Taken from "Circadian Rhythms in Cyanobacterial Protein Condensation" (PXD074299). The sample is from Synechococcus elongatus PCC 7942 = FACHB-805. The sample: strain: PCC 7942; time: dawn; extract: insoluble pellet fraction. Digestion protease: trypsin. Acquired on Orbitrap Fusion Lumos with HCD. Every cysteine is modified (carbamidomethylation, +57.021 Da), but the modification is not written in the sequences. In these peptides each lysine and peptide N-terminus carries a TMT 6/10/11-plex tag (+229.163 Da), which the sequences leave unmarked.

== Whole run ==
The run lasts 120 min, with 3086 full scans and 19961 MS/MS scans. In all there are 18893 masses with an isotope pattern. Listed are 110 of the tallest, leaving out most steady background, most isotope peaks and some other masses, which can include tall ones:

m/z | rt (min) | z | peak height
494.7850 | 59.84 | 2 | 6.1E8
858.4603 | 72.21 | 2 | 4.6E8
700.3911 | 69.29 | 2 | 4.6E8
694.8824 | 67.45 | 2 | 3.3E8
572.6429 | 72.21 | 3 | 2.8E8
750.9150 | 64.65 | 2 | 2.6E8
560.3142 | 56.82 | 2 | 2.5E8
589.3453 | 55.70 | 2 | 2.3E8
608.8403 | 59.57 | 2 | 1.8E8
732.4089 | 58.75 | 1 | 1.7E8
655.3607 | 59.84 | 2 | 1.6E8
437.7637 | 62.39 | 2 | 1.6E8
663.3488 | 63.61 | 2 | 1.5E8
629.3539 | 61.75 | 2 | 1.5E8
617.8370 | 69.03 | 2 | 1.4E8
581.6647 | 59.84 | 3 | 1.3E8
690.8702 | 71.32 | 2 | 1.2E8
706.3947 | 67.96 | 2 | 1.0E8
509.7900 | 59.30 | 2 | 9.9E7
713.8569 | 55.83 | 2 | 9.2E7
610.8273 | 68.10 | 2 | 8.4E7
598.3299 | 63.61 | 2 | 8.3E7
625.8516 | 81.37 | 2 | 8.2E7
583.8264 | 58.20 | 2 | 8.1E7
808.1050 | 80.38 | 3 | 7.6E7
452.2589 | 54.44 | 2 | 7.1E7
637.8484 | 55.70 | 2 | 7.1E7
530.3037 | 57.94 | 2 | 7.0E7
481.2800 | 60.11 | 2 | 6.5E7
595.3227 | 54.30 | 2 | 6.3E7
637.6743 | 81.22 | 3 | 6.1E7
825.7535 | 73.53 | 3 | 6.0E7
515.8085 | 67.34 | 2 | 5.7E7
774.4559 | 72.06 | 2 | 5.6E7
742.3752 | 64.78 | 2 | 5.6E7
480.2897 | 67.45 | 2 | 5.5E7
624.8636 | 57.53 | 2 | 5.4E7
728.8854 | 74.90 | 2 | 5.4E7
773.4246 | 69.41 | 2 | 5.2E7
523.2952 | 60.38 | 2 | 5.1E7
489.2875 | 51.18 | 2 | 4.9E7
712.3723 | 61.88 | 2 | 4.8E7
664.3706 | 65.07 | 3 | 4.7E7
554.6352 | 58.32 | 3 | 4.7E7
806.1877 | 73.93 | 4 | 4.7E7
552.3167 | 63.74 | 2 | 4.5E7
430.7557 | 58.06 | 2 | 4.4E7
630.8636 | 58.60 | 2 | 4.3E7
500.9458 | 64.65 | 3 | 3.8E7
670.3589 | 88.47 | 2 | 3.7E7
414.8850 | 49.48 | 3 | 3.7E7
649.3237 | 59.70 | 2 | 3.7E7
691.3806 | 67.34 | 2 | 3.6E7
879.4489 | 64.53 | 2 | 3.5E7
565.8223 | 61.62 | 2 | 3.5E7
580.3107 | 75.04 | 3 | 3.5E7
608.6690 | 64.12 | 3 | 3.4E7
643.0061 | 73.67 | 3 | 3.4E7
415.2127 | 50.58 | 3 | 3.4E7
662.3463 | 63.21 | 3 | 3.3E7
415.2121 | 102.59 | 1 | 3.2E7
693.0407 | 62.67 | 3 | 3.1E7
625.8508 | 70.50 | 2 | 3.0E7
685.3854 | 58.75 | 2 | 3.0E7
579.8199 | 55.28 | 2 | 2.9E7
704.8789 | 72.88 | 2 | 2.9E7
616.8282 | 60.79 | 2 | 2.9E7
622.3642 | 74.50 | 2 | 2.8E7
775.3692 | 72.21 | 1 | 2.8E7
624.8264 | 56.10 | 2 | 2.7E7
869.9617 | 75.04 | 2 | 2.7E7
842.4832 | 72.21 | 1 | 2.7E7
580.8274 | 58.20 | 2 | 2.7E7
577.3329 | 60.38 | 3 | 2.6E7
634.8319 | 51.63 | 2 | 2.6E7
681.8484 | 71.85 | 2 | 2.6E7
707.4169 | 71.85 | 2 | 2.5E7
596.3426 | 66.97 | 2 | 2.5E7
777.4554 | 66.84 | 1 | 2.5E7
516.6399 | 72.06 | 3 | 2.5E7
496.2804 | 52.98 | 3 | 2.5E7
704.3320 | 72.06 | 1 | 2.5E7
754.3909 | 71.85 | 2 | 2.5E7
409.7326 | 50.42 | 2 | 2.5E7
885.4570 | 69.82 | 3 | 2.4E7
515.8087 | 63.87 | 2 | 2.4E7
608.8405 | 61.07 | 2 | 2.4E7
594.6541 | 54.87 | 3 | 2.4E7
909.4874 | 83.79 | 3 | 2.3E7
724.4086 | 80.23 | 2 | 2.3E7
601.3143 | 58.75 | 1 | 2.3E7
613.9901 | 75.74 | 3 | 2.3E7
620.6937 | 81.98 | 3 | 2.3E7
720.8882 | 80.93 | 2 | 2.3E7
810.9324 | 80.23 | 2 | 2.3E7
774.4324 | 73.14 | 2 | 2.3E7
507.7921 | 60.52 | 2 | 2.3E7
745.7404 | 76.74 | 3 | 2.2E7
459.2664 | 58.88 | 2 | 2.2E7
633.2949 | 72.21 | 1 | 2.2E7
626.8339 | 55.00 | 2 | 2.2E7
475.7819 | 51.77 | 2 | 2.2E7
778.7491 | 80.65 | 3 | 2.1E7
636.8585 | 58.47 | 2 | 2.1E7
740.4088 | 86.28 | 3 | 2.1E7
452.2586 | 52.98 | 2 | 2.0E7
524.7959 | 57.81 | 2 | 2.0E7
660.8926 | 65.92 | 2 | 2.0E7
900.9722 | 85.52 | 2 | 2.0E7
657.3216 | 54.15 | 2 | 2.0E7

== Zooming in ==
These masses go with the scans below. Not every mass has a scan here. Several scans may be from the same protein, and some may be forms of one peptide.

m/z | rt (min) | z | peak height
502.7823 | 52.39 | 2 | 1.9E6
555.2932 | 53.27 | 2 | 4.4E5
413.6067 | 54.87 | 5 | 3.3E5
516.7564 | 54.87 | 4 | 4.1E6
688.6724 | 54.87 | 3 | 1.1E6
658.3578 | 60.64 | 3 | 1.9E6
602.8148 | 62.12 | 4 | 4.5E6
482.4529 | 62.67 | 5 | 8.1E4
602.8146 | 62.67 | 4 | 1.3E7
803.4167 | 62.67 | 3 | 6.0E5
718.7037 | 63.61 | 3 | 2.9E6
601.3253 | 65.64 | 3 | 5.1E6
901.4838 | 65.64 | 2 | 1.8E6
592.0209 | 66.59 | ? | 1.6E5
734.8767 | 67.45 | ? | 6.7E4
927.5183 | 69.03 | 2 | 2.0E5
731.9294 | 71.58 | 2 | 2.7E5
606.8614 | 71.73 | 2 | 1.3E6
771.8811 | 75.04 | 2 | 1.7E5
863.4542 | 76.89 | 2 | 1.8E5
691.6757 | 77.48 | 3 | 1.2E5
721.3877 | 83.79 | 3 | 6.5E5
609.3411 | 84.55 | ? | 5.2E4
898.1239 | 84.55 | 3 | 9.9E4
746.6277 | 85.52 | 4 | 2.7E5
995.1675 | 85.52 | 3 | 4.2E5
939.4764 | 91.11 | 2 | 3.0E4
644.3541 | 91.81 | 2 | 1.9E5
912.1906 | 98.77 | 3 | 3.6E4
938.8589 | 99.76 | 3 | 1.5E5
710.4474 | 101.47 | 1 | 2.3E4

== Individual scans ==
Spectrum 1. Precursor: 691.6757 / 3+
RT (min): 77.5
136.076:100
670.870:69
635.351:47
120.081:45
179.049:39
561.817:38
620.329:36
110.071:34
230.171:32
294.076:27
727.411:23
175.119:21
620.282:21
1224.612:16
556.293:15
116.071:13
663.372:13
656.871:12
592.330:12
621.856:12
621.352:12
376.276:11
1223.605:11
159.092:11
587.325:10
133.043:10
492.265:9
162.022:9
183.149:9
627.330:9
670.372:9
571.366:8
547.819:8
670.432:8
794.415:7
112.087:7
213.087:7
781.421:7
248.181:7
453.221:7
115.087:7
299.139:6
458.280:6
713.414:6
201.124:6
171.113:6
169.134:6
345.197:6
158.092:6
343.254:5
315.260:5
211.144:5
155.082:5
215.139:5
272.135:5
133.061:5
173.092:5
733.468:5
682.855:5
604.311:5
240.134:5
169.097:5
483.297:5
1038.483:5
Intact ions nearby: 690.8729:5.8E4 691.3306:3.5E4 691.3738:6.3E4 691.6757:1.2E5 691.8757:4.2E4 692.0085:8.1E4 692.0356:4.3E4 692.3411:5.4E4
Shortlist:
1. LRPHPYEFALYYDC	secure, 99%
Protein: Glutamine synthetase (Synpcc7942_2156, Q31L83)
Fragment matches:
immonium H 110.071
immonium R-NH3 112.087
immonium F 120.081
immonium C(cam) 133.043
immonium Y 136.076
y1 179.049
intact tag 230.171
y2 294.076
a1 315.260
b1 343.254
b7^2 561.817
b8^2 635.351
b9^2 670.870
b10^2 727.411
b4 733.468

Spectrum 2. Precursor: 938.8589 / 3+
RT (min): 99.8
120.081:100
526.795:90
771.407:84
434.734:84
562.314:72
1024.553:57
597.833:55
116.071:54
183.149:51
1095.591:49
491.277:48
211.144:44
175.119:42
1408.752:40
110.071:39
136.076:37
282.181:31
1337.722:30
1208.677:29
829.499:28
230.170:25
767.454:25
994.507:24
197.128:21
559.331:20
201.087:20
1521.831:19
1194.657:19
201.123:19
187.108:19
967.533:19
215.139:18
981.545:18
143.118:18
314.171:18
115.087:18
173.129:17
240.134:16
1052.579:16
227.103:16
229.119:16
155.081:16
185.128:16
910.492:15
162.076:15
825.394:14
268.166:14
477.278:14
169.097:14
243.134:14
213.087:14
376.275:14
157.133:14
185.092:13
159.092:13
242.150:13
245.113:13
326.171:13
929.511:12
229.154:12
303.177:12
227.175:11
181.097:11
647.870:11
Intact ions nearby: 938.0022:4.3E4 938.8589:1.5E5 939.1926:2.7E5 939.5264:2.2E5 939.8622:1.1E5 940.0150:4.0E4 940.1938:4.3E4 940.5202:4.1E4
Shortlist:
1. TVEPDPIAAAVLAELAGAEGITAHLR	secure, 99%
Protein: Pyridoxine 5'-phosphate synthase (pdxJ, Q8KPR0)
Fragment matches:
immonium H 110.071
y1 175.119
intact tag 230.170
internal AAV 242.150
internal PIA 282.181
internal LAE 314.171
internal VEP 326.171
b3 559.331
y7 767.454
b5 771.407
y9 967.533
b7 981.545
y10 1024.553
b8 1052.579
y11 1095.591
b10 1194.657
y12 1208.677
y13 1337.722
y14 1408.752
y15 1521.831

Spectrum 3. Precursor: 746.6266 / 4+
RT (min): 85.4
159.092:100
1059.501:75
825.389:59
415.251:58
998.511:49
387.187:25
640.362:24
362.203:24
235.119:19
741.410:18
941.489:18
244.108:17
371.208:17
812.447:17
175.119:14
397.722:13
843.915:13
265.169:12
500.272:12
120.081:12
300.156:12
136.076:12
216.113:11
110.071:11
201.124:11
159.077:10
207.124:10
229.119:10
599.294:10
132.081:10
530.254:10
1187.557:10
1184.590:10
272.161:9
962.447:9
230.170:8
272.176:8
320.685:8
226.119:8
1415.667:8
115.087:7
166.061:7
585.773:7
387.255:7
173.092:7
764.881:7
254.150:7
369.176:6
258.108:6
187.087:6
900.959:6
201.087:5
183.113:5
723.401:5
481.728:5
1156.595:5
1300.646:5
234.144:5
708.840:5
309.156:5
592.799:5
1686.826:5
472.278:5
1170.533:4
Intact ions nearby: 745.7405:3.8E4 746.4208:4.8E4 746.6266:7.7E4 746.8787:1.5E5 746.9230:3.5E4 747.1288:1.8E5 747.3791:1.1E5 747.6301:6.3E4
Shortlist:
1. GQPQTAEGWISALDLQPHPEGGFYR	secure, 99%
Protein: DUF985 domain-containing protein (Synpcc7942_1899, Q31LZ0)
Fragment matches:
immonium H 110.071
immonium F 120.081
immonium Y 136.076
internal SA 159.077
immonium W 159.092
internal TA 173.092
y1 175.119
internal IS-H2O 183.113
internal AE 201.087
internal IS 201.124
internal PH-CO 207.124
internal GW-CO 216.113
internal QP 226.119
internal LD 229.119
intact tag 230.170
internal PH 235.119
internal GW 244.108
internal ISA-H2O 254.150
internal AEG 258.108
internal ISA 272.161
internal ALD 300.156
internal SALD 387.187
a2 387.255
b2 415.251
y8^2 481.728
y9^2 530.254
y10-NH3^2 585.773
y5 599.294
b4 640.362
b5-H2O 723.401
b5 741.410
y13^2 764.881
b6 812.447
y7 825.389
y15^2 843.915
b7 941.489
y8 962.447
b8 998.511
y9 1059.501
a9 1156.595
y10-NH3 1170.533
b9 1184.590
y10 1187.557
y11 1300.646
y12 1415.667
y15 1686.826

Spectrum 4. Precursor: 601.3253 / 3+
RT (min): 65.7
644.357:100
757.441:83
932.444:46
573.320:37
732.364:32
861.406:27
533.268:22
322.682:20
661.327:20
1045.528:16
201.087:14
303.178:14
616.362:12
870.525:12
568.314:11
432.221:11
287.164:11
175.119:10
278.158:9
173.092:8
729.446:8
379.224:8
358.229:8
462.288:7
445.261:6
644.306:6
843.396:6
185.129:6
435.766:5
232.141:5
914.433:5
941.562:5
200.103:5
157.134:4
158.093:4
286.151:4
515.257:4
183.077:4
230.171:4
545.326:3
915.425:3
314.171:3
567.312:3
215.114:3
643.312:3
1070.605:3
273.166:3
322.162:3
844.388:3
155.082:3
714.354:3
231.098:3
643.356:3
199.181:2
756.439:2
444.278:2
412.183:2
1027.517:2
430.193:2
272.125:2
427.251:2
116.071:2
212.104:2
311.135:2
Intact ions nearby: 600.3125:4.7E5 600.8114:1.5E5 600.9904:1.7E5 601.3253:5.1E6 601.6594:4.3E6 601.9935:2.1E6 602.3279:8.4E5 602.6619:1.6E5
Shortlist:
1. QSQALIAEAQTEAGR	secure, 99%
Protein: ATP synthase subunit b' (atpF2, Q31RF4)
Fragment matches:
internal AL-CO 157.134
y1-NH3 158.093
internal AE-CO 173.092
y1 175.119
internal AE-H2O 183.077
internal AL 185.129
internal QA 200.103
internal AE 201.087
y2-NH3 215.114
intact tag 230.171
internal TE 231.098
y2 232.141
internal AEA 272.125
y3-NH3 286.151
y3 303.178
internal IAE 314.171
y6-H2O^2 322.162
b1 358.229
b2-H2O 427.251
internal EAQT 430.193
y4 432.221
b2 445.261
y5-H2O 515.257
y5 533.268
a3 545.326
b3 573.320
a4 616.362
y6-H2O 643.312
y6-NH3 644.306
b4 644.357
y6 661.327
y7-H2O 714.354
a5 729.446
y7 732.364
b5 757.441
y8-H2O 843.396
y8-NH3 844.388
y8 861.406
b6 870.525
y9-H2O 914.433
y9-NH3 915.425
y9 932.444
b7 941.562
y10-H2O 1027.517
y10 1045.528
b8 1070.605

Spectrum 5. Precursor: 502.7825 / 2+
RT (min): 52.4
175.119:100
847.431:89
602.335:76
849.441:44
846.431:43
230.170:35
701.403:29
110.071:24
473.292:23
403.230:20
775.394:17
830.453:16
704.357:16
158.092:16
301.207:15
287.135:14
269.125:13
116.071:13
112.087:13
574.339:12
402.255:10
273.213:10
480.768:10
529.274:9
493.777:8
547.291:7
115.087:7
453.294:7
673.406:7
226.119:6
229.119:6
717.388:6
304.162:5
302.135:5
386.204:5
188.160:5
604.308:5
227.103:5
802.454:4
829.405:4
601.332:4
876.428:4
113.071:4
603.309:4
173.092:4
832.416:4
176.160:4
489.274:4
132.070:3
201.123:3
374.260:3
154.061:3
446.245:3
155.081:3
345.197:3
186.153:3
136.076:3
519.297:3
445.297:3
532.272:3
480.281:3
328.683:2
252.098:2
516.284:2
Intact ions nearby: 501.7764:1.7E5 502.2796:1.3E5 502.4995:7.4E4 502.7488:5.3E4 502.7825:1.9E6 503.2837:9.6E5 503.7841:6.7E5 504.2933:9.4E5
Shortlist:
1. ATAEVER	secure, 99%
Protein: Ribonuclease II (Synpcc7942_1546, Q31MZ3)
Fragment matches:
immonium R-NH3 112.087
internal TA-H2O 155.081
y1-NH3 158.092
internal TA 173.092
y1 175.119
internal EV-CO 201.123
internal EV 229.119
intact tag 230.170
a1 273.213
y2-NH3 287.135
b1 301.207
internal TAE 302.135
y2 304.162
a2 374.260
y3-NH3 386.204
b2 402.255
y3 403.230
a3 445.297
b3 473.292
p-H2O^2 493.777
y4 532.272
a4 574.339
b4 602.335
y5 603.309
a5 673.406
b5 701.403
y6 704.357
a6 802.454
b6 830.453

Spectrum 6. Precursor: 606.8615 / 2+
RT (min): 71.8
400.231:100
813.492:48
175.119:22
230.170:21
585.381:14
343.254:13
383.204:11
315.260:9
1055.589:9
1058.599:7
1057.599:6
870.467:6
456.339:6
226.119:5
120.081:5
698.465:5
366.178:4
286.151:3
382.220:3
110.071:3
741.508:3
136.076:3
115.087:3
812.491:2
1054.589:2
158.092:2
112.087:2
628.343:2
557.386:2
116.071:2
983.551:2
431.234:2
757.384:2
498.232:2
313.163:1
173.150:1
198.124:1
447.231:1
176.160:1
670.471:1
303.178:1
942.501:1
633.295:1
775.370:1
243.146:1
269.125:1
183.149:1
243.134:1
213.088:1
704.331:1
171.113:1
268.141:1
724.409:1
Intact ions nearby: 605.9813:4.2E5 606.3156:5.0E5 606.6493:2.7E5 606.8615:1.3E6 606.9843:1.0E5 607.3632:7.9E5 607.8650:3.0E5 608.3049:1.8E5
Shortlist:
1. ILEIDPQR	secure, 99%
Protein: aspartate kinase (Synpcc7942_1001, Q31PI8)
Fragment matches:
immonium R-NH3 112.087
y1-NH3 158.092
y1 175.119
internal PQ-CO 198.124
internal DP 213.088
internal PQ 226.119
intact tag 230.170
internal LE 243.134
y2-NH3 286.151
y2 303.178
a1 315.260
b1 343.254
y3-H2O 382.220
y3-NH3 383.204
y3 400.231
b2 456.339
y4-NH3 498.232
a3 557.386
b3 585.381
y5 628.343
a4 670.471
b4 698.465
y6 757.384
b5 813.492
y7 870.467

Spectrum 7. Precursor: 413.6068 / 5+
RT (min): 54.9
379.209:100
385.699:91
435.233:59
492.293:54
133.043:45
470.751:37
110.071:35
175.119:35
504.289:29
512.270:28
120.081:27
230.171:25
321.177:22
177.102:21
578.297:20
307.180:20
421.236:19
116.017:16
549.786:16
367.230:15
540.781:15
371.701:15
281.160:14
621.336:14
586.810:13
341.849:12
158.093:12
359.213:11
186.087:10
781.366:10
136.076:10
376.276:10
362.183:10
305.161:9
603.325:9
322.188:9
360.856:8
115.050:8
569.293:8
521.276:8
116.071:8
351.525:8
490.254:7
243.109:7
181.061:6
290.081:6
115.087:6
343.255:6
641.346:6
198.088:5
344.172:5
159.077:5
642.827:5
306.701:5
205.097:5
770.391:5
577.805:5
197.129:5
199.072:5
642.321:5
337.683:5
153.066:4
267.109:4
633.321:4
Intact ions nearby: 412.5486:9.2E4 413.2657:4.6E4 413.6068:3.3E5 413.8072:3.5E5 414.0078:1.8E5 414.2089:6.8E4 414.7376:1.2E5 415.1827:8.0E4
Shortlist:
1. HHHEVATGGQCELGFR	secure, 99%
Protein: Glutamine synthetase (Synpcc7942_2156, Q31L83)
Fragment matches:
immonium H 110.071
internal GG 115.050
immonium F 120.081
immonium C(cam) 133.043
y1-NH3 158.093
internal TG 159.077
y1 175.119
internal GF-CO 177.102
internal GQ 186.087
internal GF 205.097
intact tag 230.171
internal GGQ 243.109
internal HE 267.109
internal CE 290.081
y2-NH3 305.161
b3^2 321.177
y2 322.188
y3-NH3 362.183
b1 367.230
y3 379.209
b4^2 385.699
b5^2 435.233
b6^2 470.751
y4 492.293
b2 504.289
b7-H2O^2 512.270
b7^2 521.276
b8-H2O^2 540.781
b8^2 549.786
b9-H2O^2 569.293
b9^2 578.297
y5-H2O 603.325
y5 621.336
b10-H2O^2 633.321
b3 641.346
b10^2 642.321
b10^2+i 642.827
b4 770.391
y6 781.366

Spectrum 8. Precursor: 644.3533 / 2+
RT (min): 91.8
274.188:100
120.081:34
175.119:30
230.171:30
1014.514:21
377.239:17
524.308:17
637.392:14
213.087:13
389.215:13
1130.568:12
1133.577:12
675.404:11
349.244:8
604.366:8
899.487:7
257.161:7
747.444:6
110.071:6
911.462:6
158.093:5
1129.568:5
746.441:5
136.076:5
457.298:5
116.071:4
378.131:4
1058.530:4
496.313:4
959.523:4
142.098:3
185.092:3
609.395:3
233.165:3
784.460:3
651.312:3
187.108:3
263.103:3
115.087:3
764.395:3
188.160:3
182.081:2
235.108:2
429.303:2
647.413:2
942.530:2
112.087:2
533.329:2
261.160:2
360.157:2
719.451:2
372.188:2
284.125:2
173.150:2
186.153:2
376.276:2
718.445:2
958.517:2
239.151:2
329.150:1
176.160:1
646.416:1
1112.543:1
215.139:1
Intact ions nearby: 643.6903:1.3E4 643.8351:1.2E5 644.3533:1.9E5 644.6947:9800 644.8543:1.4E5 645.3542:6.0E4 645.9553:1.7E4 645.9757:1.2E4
Shortlist:
1. FFIFDDVR	secure, 99%
Protein: Glutamine synthetase (Synpcc7942_2156, Q31L83)
Fragment matches:
immonium R-NH3 112.087
immonium F 120.081
y1-NH3 158.093
y1 175.119
intact tag 230.171
internal FI-CO 233.165
internal FD-CO 235.108
y2-NH3 257.161
internal FI 261.160
internal FD 263.103
y2 274.188
a1 349.244
y3-NH3 372.188
b1 377.239
internal FDD 378.131
y3 389.215
a2 496.313
b2 524.308
a3 609.395
b3 637.392
y5 651.312
y6 764.395
b4 784.460
b5 899.487
y7 911.462
b6 1014.514

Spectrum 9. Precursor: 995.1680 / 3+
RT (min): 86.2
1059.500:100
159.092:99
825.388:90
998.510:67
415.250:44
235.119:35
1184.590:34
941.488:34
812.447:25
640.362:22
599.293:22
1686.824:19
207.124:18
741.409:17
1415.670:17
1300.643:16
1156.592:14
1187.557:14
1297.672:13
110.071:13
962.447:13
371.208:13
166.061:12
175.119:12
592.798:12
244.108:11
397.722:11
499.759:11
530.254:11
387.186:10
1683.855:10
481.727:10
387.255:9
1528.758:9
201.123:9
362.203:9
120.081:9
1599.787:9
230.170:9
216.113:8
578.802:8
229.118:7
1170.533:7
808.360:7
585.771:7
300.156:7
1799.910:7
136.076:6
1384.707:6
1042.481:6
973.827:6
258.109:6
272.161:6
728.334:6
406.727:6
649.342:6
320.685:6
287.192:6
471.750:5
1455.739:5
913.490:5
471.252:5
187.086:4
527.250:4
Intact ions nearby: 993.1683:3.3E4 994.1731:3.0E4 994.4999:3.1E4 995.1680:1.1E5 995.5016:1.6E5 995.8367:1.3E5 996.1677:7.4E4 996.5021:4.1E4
Same neutral mass as scan 3, in a different charge state. Shared peaks include that scan's y8, y8^2, y9, y9^2, y10, y11, y12 and y15.
Shortlist:
1. GQPQTAEGWISALDLQPHPEGGFYR	secure, 99%
Protein: DUF985 domain-containing protein (Synpcc7942_1899, Q31LZ0)
Fragment matches:
immonium H 110.071
immonium F 120.081
immonium Y 136.076
immonium W 159.092
y1 175.119
internal IS 201.123
internal PH-CO 207.124
internal GW-CO 216.113
internal LD 229.118
intact tag 230.170
internal PH 235.119
internal GW 244.108
internal AEG 258.109
internal ISA 272.161
b1 287.192
internal ALD 300.156
internal SALD 387.186
a2 387.255
b2 415.250
y8^2 481.727
internal PQTAE 527.250
y9^2 530.254
y10-NH3^2 585.771
y5 599.293
b4 640.362
y6 728.334
b5 741.409
y7-NH3 808.360
b6 812.447
y7 825.388
a7 913.490
b7 941.488
y8 962.447
b8 998.510
y9-NH3 1042.481
y9 1059.500
a9 1156.592
y10-NH3 1170.533
b9 1184.590
y10 1187.557
b10 1297.672
y11 1300.643
b11 1384.707
y12 1415.670
b12 1455.739
y13 1528.758
y14 1599.787
b14 1683.855
y15 1686.824
y16 1799.910

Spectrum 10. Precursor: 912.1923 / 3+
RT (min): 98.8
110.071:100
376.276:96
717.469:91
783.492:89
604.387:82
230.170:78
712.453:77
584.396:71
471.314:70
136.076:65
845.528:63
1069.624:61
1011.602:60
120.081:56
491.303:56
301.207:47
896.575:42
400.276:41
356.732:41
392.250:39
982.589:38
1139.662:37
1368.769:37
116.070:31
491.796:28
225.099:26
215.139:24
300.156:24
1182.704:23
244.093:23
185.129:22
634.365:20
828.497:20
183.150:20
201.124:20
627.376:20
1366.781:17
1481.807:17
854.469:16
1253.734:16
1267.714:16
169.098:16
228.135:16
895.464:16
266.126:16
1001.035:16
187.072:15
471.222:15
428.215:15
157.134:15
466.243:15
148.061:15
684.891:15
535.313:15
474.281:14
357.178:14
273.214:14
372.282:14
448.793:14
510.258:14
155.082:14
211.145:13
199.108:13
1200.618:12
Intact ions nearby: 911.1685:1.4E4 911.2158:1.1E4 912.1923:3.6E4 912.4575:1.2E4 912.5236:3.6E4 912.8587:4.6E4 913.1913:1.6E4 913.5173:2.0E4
Shortlist:
1. AVALQALDQQVDALSHQILDK	secure, 99%
Protein: ATP synthase subunit b' (atpF2, Q31RF4)
Fragment matches:
immonium H 110.071
internal AL-CO 157.134
internal AL 185.129
internal DA 187.072
internal LS 201.124
internal SH 225.099
internal QV 228.135
intact tag 230.170
internal DQ 244.093
internal HQ 266.126
a1 273.214
internal ALD 300.156
b1 301.207
internal LDQ 357.178
a2 372.282
y1 376.276
b2 400.276
internal QALD 428.215
internal LSHQ 466.243
internal DQQV 471.222
b3 471.314
y2-NH3 474.281
y2 491.303
y6^2 491.796
y7^2 535.313
b4 584.396
y3 604.387
y9^2 627.376
y10^2 684.891
b5 712.453
y4 717.469
b6 783.492
y5-NH3 828.497
y5 845.528
b7 896.575
y6 982.589
b17-NH3^2 1001.035
b8 1011.602
y7 1069.624
b9 1139.662
y8 1182.704
y9 1253.734
b10 1267.714
b11 1366.781
y10 1368.769
b12 1481.807

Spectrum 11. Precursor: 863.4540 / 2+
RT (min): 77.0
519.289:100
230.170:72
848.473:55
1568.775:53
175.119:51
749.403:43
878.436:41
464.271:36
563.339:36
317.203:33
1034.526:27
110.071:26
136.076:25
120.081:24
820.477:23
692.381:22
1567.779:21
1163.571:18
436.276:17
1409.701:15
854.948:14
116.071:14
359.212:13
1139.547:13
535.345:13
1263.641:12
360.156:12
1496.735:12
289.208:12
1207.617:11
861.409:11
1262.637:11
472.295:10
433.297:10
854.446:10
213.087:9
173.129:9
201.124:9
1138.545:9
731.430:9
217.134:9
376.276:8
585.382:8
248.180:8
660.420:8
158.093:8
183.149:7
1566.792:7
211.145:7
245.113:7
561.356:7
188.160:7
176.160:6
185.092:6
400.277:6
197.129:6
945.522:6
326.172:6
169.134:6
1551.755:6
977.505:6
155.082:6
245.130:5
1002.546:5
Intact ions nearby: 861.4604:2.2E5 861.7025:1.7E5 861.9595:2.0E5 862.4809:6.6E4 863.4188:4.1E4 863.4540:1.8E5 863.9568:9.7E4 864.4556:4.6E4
Shortlist:
1. SFVEGVPFDGSSIR	secure, 99%
Protein: Glutamine synthetase (Synpcc7942_2156, Q31L83)
Fragment matches:
immonium F 120.081
y1-NH3 158.093
internal VP-CO 169.134
internal SI-CO 173.129
y1 175.119
internal VP 197.129
internal SI 201.124
internal PF-CO 217.134
intact tag 230.170
internal PF 245.130
a1 289.208
b1 317.203
internal PFD 360.156
a2 436.276
b2 464.271
y5 519.289
a3 535.345
b3 563.339
b4 692.381
b5 749.403
a6 820.477
b6 848.473
p-H2O^2 854.446
p-NH3^2 854.948
y8-NH3 861.409
y8 878.436
b7 945.522
y9 977.505
y10 1034.526
y11 1163.571
b9 1207.617
y12 1262.637
y12+i 1263.641
y13 1409.701

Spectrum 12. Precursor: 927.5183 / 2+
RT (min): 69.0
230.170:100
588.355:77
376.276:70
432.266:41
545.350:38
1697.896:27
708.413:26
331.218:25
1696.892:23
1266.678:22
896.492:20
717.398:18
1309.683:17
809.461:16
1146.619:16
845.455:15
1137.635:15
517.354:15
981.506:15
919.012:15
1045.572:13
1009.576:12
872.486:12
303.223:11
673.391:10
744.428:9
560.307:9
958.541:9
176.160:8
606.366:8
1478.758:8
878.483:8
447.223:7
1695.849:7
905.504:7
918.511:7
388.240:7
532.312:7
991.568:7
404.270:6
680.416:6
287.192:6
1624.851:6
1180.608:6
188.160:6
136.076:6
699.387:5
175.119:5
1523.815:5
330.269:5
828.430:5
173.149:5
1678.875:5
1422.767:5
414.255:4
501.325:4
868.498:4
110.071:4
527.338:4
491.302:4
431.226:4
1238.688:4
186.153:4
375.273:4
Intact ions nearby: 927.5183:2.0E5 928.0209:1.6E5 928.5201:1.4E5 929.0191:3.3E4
Shortlist:
1. TTIYTSLQEPDK	secure, 99%
Protein: Antitoxin SocA-like Panacea domain-containing protein (Synpcc7942_0762, Q31Q75)
Fragment matches:
immonium Y 136.076
intact tag 230.170
a1 303.223
b1 331.218
y1 376.276
a2 404.270
b2-H2O 414.255
b2 432.266
y2 491.302
a3 517.354
b3-H2O 527.338
b3 545.350
y3 588.355
a4 680.416
y4-H2O 699.387
b4 708.413
y4 717.398
b5 809.461
y5-NH3 828.430
y5 845.455
a6 868.498
b6-H2O 878.483
b6 896.492
p-H2O^2 918.511
p-NH3^2 919.012
y6 958.541
b7-H2O 991.568
b7 1009.576
y7 1045.572
b8 1137.635
y8 1146.619
a9 1238.688
b9 1266.678
y9 1309.683
y10 1422.767
b11 1478.758
y11 1523.815

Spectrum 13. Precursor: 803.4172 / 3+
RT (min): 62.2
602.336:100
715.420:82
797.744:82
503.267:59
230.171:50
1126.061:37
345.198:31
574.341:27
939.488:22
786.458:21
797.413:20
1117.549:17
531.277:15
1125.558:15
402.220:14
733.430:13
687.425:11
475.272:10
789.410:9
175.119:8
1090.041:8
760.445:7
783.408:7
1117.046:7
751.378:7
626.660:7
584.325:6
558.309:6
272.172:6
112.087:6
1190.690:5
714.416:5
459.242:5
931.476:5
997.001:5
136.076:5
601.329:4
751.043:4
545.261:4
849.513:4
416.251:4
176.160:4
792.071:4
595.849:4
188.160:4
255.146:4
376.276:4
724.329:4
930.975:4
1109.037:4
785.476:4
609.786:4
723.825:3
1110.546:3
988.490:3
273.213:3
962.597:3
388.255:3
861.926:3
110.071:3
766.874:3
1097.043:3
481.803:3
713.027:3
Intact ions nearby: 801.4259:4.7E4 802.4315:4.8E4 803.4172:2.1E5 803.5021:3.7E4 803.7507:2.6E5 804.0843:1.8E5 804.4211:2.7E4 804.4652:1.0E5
Shortlist:
1. WN[Deamidated]SGREEEGGNLGYKPR	secure, 99%
Protein: Glutamine synthetase (Synpcc7942_2156, Q31L83)
Fragment matches:
immonium R-NH3 112.087
immonium Y 136.076
y1 175.119
intact tag 230.171
y2-NH3 255.146
y2 272.172
a1 388.255
b1 416.251
y6^2 481.803
b2 531.277
b7^2 545.261
y9^2 595.849
b8^2 609.786
y15^3 626.660
b11^2 723.825
b11^2+i 724.329
y12^2 789.410
p-H2O^3 797.413
p-NH3^3 797.744
y5 849.513
y15-NH3^2 930.975
y15-NH3^2+i 931.476
y15^2 939.488
y6 962.597
y16-NH3^2 988.490
y16^2 997.001
y9 1190.690

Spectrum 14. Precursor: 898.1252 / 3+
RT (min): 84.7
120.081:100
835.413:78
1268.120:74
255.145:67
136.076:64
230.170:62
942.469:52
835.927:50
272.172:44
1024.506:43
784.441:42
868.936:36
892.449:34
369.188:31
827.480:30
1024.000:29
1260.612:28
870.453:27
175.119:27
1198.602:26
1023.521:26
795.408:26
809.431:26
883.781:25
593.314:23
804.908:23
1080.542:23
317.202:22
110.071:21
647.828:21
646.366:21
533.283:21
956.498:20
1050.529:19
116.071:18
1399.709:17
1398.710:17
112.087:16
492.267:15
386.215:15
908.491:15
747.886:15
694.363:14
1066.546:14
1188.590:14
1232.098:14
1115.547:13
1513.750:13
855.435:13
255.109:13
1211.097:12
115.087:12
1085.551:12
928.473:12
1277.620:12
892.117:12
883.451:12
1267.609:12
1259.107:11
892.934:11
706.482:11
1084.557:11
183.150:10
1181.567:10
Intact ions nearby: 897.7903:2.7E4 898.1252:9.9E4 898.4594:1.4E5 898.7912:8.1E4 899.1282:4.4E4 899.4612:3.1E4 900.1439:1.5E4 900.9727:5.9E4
Shortlist:
1. SFETTIDRDSINQFYLFNPR	secure, 99%
Protein: Homocysteine biosynthesis enzyme sulfur-incorporation domain-containing protein (Synpcc7942_0414, Q31R73)
Fragment matches:
immonium R-NH3 112.087
immonium F 120.081
immonium Y 136.076
y1 175.119
intact tag 230.170
y2-NH3 255.145
y2 272.172
b1 317.202
y3-NH3 369.188
y3 386.215
y4 533.283
b3 593.314
y5 646.366
b9^2 647.828
b4 694.363
b11^2 747.886
b5 795.408
b12^2 804.908
y6 809.431
b13^2 868.936
p-H2O^3 892.117
p-NH3^3 892.449
y14^2 892.934
b6 908.491
b14^2 942.469
y7 956.498
b7 1023.521
b15^2 1024.000
b15^2+i 1024.506
y17^2 1050.529
b16^2 1080.542
y8 1084.557
y8+i 1085.551
y9-NH3 1181.567
y19^2 1188.590
y9 1198.602
b18^2 1211.097
b9-NH3 1277.620
y11 1398.710
y11+i 1399.709
y12 1513.750

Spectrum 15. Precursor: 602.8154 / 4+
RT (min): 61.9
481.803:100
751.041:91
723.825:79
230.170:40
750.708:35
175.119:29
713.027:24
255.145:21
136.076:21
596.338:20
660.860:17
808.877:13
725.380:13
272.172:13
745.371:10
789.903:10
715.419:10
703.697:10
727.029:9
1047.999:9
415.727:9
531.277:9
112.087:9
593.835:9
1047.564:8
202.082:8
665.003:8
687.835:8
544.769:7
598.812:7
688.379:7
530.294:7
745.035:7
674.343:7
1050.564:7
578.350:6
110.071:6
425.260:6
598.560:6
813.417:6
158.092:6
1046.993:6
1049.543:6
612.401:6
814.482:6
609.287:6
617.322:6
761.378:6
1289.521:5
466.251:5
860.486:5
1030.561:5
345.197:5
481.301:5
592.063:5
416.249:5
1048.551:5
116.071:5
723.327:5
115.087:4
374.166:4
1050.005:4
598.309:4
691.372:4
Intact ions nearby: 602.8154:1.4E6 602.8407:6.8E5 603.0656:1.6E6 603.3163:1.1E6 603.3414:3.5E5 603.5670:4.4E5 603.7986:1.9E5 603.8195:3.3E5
The same neutral mass as scan 13, at another charge and at about the same time. A modification may sit on another residue here, which would move the fragments between the two sites. Recurring here: that scan's b1, b11^2, y1, y2 and y6^2.
Shortlist:
1. WNSGREEEGGN[Deamidated]LGYKPR	secure, 98%
Protein: Glutamine synthetase (Synpcc7942_2156, Q31L83)
Fragment matches:
immonium R-NH3 112.087
immonium Y 136.076
y1-NH3 158.092
y1 175.119
internal NS 202.082
intact tag 230.170
y2-NH3 255.145
y2 272.172
b5^2 415.727
b1 416.249
y5^2 425.260
y6^2 481.803
b2 530.294
b7^2 544.769
internal GYK 578.350
y9^2 596.338
p-H2O^4 598.309
p-NH3^4 598.560
p-NH3^4+i 598.812
b8^2 609.287
y3-NH3 612.401
b3 617.322
y10^2 660.860
y16^3 665.003
b4 674.343
b15^3 713.027
b11^2 723.825
y11^2 725.380
y12^2 789.903
b13^2 808.877
b5-NH3 813.417

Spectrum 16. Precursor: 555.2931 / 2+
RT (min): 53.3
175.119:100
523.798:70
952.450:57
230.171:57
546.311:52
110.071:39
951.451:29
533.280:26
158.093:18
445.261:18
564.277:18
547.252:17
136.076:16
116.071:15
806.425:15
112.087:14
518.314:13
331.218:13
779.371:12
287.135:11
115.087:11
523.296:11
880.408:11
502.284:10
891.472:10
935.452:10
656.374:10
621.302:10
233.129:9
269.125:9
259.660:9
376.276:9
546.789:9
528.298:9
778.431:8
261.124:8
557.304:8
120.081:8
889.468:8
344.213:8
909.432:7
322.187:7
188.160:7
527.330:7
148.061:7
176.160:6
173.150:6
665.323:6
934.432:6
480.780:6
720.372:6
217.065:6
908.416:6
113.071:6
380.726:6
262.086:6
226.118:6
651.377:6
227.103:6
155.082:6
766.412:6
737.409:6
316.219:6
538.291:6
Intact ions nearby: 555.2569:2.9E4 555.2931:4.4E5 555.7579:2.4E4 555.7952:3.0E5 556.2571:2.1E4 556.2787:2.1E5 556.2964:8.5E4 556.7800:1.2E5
Shortlist:
1. TNTPYER	probable, 85%
Protein: Glutamine synthetase (Synpcc7942_2156, Q31L83)
Fragment matches:
immonium R-NH3 112.087
immonium Y 136.076
y1-NH3 158.093
y1 175.119
intact tag 230.171
y2-NH3 287.135
b1 331.218
b2 445.261
a3 518.314
b3-H2O 528.298
b3 546.311
y4-NH3 547.252
y4 564.277
y5 665.323
a5 778.431
y6 779.371
b5 806.425

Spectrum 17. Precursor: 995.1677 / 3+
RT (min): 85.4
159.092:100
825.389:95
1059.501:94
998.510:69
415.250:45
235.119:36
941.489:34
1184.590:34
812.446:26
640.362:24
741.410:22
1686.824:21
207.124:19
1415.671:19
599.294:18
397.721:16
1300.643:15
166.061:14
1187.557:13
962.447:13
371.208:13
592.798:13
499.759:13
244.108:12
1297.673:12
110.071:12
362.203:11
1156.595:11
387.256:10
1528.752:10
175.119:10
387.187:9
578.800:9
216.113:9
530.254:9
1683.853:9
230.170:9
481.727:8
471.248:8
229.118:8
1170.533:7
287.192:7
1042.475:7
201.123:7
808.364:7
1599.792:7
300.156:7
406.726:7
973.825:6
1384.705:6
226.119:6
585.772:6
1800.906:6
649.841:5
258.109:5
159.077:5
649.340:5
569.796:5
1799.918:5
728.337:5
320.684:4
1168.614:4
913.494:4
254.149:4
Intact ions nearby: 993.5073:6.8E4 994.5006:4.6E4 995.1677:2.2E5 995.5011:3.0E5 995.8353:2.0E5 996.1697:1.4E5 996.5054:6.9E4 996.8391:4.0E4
The same precursor as scan 9. The peaks in common include that scan's y9^2, y10, y11, y12, y13, y14, y15 and y16.
Shortlist:
1. GQPQTAEGWISALDLQPHPEGGFYR	secure, 99%
Protein: DUF985 domain-containing protein (Synpcc7942_1899, Q31LZ0)
Fragment matches:
immonium H 110.071
internal SA 159.077
immonium W 159.092
y1 175.119
internal IS 201.123
internal PH-CO 207.124
internal GW-CO 216.113
internal QP 226.119
internal LD 229.118
intact tag 230.170
internal PH 235.119
internal GW 244.108
internal AEG 258.109
b1 287.192
internal ALD 300.156
internal SALD 387.187
a2 387.256
b2 415.250
y8^2 481.727
y9^2 530.254
y10-NH3^2 585.772
y5 599.294
b4 640.362
y6 728.337
b5 741.410
y7-NH3 808.364
b6 812.446
y7 825.389
a7 913.494
b7 941.489
y8 962.447
b8 998.510
y9-NH3 1042.475
y9 1059.501
a9 1156.595
y10-NH3 1170.533
b9 1184.590
y10 1187.557
b10 1297.673
y11 1300.643
b11 1384.705
y12 1415.671
y13 1528.752
y14 1599.792
b14 1683.853
y15 1686.824
y16 1799.918
y16+i 1800.906

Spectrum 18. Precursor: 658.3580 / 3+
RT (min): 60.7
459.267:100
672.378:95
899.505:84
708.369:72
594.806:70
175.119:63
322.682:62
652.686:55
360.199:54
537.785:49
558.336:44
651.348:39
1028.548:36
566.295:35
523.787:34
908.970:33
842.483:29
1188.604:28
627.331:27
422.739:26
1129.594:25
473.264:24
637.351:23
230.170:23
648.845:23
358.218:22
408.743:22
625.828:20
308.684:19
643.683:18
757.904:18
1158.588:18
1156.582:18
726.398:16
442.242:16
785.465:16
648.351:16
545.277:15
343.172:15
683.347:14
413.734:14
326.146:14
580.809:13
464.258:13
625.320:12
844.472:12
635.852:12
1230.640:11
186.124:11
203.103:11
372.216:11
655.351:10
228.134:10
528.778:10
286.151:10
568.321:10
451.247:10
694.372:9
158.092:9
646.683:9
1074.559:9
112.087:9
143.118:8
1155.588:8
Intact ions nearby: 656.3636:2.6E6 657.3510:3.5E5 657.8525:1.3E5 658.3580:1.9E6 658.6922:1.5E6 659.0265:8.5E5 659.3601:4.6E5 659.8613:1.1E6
Shortlist:
1. REEVTTEGGLNVVGQR	secure, 99%
Protein: Pyridoxine 5'-phosphate synthase (pdxJ, Q8KPR0)
Fragment matches:
immonium R-NH3 112.087
y1-NH3 158.092
y1 175.119
internal TT 203.103
internal LN 228.134
intact tag 230.170
y2-NH3 286.151
b3^2 322.682
y3-NH3 343.172
y3 360.199
b4^2 372.216
b5-H2O^2 413.734
b5^2 422.739
y4-NH3 442.242
y4 459.267
b6-H2O^2 464.258
b6^2 473.264
b7-H2O^2 528.778
b7^2 537.785
y5 558.336
b8^2 566.295
b9^2 594.806
b3-NH3 627.331
b10^2 651.348
p-NH3^3 652.686
y6-NH3 655.351
y6 672.378
b11^2 708.369
b4-NH3 726.398
b12^2 757.904
y7 785.465
y8 842.483
b5 844.472
y9 899.505
y10 1028.548
b7 1074.559
y11 1129.594
b9 1188.604
y12 1230.640

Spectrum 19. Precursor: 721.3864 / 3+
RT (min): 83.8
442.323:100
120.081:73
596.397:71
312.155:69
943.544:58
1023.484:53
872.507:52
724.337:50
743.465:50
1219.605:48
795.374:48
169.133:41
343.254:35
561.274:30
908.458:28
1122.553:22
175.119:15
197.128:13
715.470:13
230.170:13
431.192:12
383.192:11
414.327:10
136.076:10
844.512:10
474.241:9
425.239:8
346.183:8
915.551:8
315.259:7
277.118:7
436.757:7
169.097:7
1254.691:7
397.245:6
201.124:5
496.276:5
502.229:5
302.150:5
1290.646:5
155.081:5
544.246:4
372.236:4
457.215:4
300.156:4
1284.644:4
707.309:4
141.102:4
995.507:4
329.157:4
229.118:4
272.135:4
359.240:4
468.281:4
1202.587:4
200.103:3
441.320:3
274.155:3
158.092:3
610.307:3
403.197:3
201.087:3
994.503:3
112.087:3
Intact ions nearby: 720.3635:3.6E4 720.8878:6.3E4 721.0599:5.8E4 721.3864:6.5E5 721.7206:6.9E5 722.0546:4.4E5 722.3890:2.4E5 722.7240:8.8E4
Shortlist:
1. LVPGFEAPVN[Deamidated]LAYSQGNR	secure, 99%
Protein: Glutamine synthetase (Synpcc7942_2156, Q31L83)
Fragment matches:
immonium R-NH3 112.087
immonium F 120.081
immonium Y 136.076
internal AP-CO 141.102
internal PG 155.081
y1-NH3 158.092
internal AP 169.097
internal VP-CO 169.133
y1 175.119
internal VP 197.128
internal EA 201.087
internal N[Deamidated]L-CO 201.124
internal N[Deamidated]L 229.118
intact tag 230.170
y2-NH3 272.135
internal FE 277.118
internal N[Deamidated]LA 300.156
internal PGF 302.150
internal PVN[Deamidated] 312.155
a1 315.259
y3-NH3 329.157
b1 343.254
y3 346.183
internal APVN[Deamidated] 383.192
a2 414.327
internal PVN[Deamidated]L 425.239
internal PGFE 431.192
b2 442.323
y4-NH3 457.215
y4 474.241
internal PVN[Deamidated]LA 496.276
internal PGFEA 502.229
y5-NH3 544.246
y5 561.274
b4 596.397
y11^2 610.307
y6-NH3 707.309
a5 715.470
y6 724.337
b5 743.465
y7 795.374
a6 844.512
b6 872.507
y8 908.458
a7 915.551
b7 943.544
y9 1023.484
y10 1122.553
y11-NH3 1202.587
y11 1219.605
b10 1254.691
y12 1290.646

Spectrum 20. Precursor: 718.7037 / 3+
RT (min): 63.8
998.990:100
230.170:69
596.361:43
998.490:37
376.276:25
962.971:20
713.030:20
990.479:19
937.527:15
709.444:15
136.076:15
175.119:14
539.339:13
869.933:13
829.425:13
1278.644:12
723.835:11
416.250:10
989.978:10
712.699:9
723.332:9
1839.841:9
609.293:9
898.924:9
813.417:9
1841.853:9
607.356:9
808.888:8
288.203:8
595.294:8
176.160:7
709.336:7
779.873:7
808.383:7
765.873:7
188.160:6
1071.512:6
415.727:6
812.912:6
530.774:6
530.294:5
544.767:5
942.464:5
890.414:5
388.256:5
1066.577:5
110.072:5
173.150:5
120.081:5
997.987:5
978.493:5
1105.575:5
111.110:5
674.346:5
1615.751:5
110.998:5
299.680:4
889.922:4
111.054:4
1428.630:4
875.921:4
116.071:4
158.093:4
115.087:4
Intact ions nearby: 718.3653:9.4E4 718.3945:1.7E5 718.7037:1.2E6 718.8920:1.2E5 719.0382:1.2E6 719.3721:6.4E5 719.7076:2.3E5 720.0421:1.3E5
Compared with scan 15, this peptide measures about 254.14 Da lighter. Shared peaks include that scan's b1, b2, b4, b5^2, b7^2 and b8^2.
Shortlist:
1. WNSGREEEGGNLGYK	secure, 99%
Protein: Glutamine synthetase (Synpcc7942_2156, Q31L83)
Fragment matches:
immonium Y 136.076
intact tag 230.170
y1 376.276
a1 388.256
b5^2 415.727
b1 416.250
b2 530.294
y2 539.339
b7^2 544.767
y3 596.361
b8^2 609.293
b4 674.346
y4 709.444
p-H2O^3 712.699
p-NH3^3 713.030
b11^2 723.332
b11^2+i 723.835
b12^2 779.873
b13^2 808.383
b13^2+i 808.888
y13^2 812.912
b5-NH3 813.417
y14^2 869.933
b14^2 889.922
b14^2+i 890.414
y7 937.527
b6-NH3 942.464
y8 1066.577
b7-NH3 1071.512
b11-NH3 1428.630
b13 1615.751

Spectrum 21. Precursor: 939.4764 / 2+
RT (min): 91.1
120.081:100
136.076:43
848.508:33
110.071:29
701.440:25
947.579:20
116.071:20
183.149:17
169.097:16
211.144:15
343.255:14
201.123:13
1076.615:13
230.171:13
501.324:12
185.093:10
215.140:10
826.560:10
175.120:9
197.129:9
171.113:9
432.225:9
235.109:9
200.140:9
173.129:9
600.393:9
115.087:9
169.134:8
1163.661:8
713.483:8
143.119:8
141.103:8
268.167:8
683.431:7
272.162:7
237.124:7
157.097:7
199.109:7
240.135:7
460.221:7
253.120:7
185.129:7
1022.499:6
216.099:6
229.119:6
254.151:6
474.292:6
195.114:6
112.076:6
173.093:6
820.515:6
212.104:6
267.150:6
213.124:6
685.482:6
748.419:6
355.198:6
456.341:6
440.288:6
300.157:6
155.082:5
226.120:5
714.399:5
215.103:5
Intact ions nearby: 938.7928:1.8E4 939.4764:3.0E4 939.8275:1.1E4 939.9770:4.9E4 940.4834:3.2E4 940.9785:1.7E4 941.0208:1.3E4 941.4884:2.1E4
Shortlist: unknown

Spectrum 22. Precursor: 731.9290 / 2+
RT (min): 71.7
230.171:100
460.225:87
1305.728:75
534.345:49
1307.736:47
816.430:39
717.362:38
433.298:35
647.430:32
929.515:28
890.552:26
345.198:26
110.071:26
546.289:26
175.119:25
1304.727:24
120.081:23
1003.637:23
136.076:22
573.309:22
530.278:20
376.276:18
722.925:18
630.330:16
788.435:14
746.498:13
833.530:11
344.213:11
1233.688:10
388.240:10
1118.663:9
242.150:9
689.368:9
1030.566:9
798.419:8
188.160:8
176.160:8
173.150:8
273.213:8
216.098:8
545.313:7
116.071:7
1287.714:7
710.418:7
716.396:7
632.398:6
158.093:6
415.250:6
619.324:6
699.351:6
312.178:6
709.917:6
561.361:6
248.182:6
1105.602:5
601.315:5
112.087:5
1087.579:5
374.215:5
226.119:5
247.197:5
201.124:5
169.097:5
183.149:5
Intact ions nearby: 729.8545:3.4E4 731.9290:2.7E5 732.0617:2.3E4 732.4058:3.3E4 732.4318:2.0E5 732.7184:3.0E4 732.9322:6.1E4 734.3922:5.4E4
Shortlist:
1. DDLGSVITGK	secure, 99%
Protein: Ribonuclease II (Synpcc7942_1546, Q31MZ3)
Fragment matches:
intact tag 230.171
b1 345.198
y1 376.276
y2 433.298
b2 460.225
y3 534.345
a3 545.313
b3 573.309
b4 630.330
y4 647.430
a5 689.368
b5-H2O 699.351
b5 717.362
p-H2O^2 722.925
y5 746.498
a6 788.435
b6-H2O 798.419
b6 816.430
y6 833.530
y7 890.552
b7 929.515
y8 1003.637
b8 1030.566
b9 1087.579
y9 1118.663

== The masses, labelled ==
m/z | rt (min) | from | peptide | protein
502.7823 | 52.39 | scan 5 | ATAEVER | Ribonuclease II (Q31MZ3)
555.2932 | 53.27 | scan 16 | TNTPYER | Glutamine synthetase (Q31L83)
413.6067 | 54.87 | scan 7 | HHHEVATGGQCELGFR | Glutamine synthetase (Q31L83)
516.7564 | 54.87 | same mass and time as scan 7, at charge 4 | HHHEVATGGQCELGFR | Glutamine synthetase (Q31L83)
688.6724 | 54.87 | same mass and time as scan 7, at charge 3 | HHHEVATGGQCELGFR | Glutamine synthetase (Q31L83)
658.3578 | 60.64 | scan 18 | REEVTTEGGLNVVGQR | pdxJ
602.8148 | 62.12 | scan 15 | WNSGREEEGGN[Deamidated]LGYKPR | Glutamine synthetase (Q31L83)
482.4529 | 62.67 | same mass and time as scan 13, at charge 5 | WN[Deamidated]SGREEEGGNLGYKPR | Glutamine synthetase (Q31L83)
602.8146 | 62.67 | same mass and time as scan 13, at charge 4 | WN[Deamidated]SGREEEGGNLGYKPR | Glutamine synthetase (Q31L83)
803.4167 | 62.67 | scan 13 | WN[Deamidated]SGREEEGGNLGYKPR | Glutamine synthetase (Q31L83)
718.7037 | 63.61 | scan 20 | WNSGREEEGGNLGYK | Glutamine synthetase (Q31L83)
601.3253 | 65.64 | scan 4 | QSQALIAEAQTEAGR | atpF2
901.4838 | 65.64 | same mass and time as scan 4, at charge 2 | QSQALIAEAQTEAGR | atpF2
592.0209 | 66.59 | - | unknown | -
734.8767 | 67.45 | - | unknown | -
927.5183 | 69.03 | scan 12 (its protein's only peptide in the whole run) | TTIYTSLQEPDK | Antitoxin SocA-like Panacea domain-containing protein (Q31Q75) (rests on one peptide)
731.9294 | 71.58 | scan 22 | DDLGSVITGK | Ribonuclease II (Q31MZ3)
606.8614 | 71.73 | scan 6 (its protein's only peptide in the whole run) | ILEIDPQR | aspartate kinase (Q31PI8) (rests on one peptide)
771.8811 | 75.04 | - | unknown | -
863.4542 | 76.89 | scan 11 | SFVEGVPFDGSSIR | Glutamine synthetase (Q31L83)
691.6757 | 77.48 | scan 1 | LRPHPYEFALYYDC | Glutamine synthetase (Q31L83)
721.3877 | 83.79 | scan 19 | LVPGFEAPVN[Deamidated]LAYSQGNR | Glutamine synthetase (Q31L83)
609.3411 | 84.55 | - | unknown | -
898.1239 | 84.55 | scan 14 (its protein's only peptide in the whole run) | SFETTIDRDSINQFYLFNPR | Homocysteine biosynthesis enzyme sulfur-incorporation domain-containing protein (Q31R73) (rests on one peptide)
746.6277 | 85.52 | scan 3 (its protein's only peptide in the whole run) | GQPQTAEGWISALDLQPHPEGGFYR | DUF985 domain-containing protein (Q31LZ0) (rests on one peptide)
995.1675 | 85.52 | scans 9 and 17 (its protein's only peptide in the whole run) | GQPQTAEGWISALDLQPHPEGGFYR | DUF985 domain-containing protein (Q31LZ0) (rests on one peptide)
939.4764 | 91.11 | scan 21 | unknown | -
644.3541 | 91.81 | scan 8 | FFIFDDVR | Glutamine synthetase (Q31L83)
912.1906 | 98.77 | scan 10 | AVALQALDQQVDALSHQILDK | atpF2
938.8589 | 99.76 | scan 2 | TVEPDPIAAAVLAELAGAEGITAHLR | pdxJ
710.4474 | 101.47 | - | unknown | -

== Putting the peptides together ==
- Scans 1, 7, 8, 11, 13, 15, 16, 19 and 20: 8 peptides of Glutamine synthetase (Synpcc7942_2156, Q31L83). These scans cover residues 45-58, 99-105, 135-142, 161-177, 212-227, 325-342 and 460-473 of its 473 residues.
- Scans 2 and 18: 2 peptides of Pyridoxine 5'-phosphate synthase (pdxJ, Q8KPR0). These scans cover residues 20-45 and 96-111 of its 240 residues.
- Scans 4 and 10: 2 peptides of ATP synthase subunit b' (atpF2, Q31RF4). These scans cover residues 90-104 and 133-153 of its 158 residues.
- Scans 5 and 22: 2 peptides of Ribonuclease II (Synpcc7942_1546, Q31MZ3). These scans cover residues 168-177 and 305-311 of its 465 residues.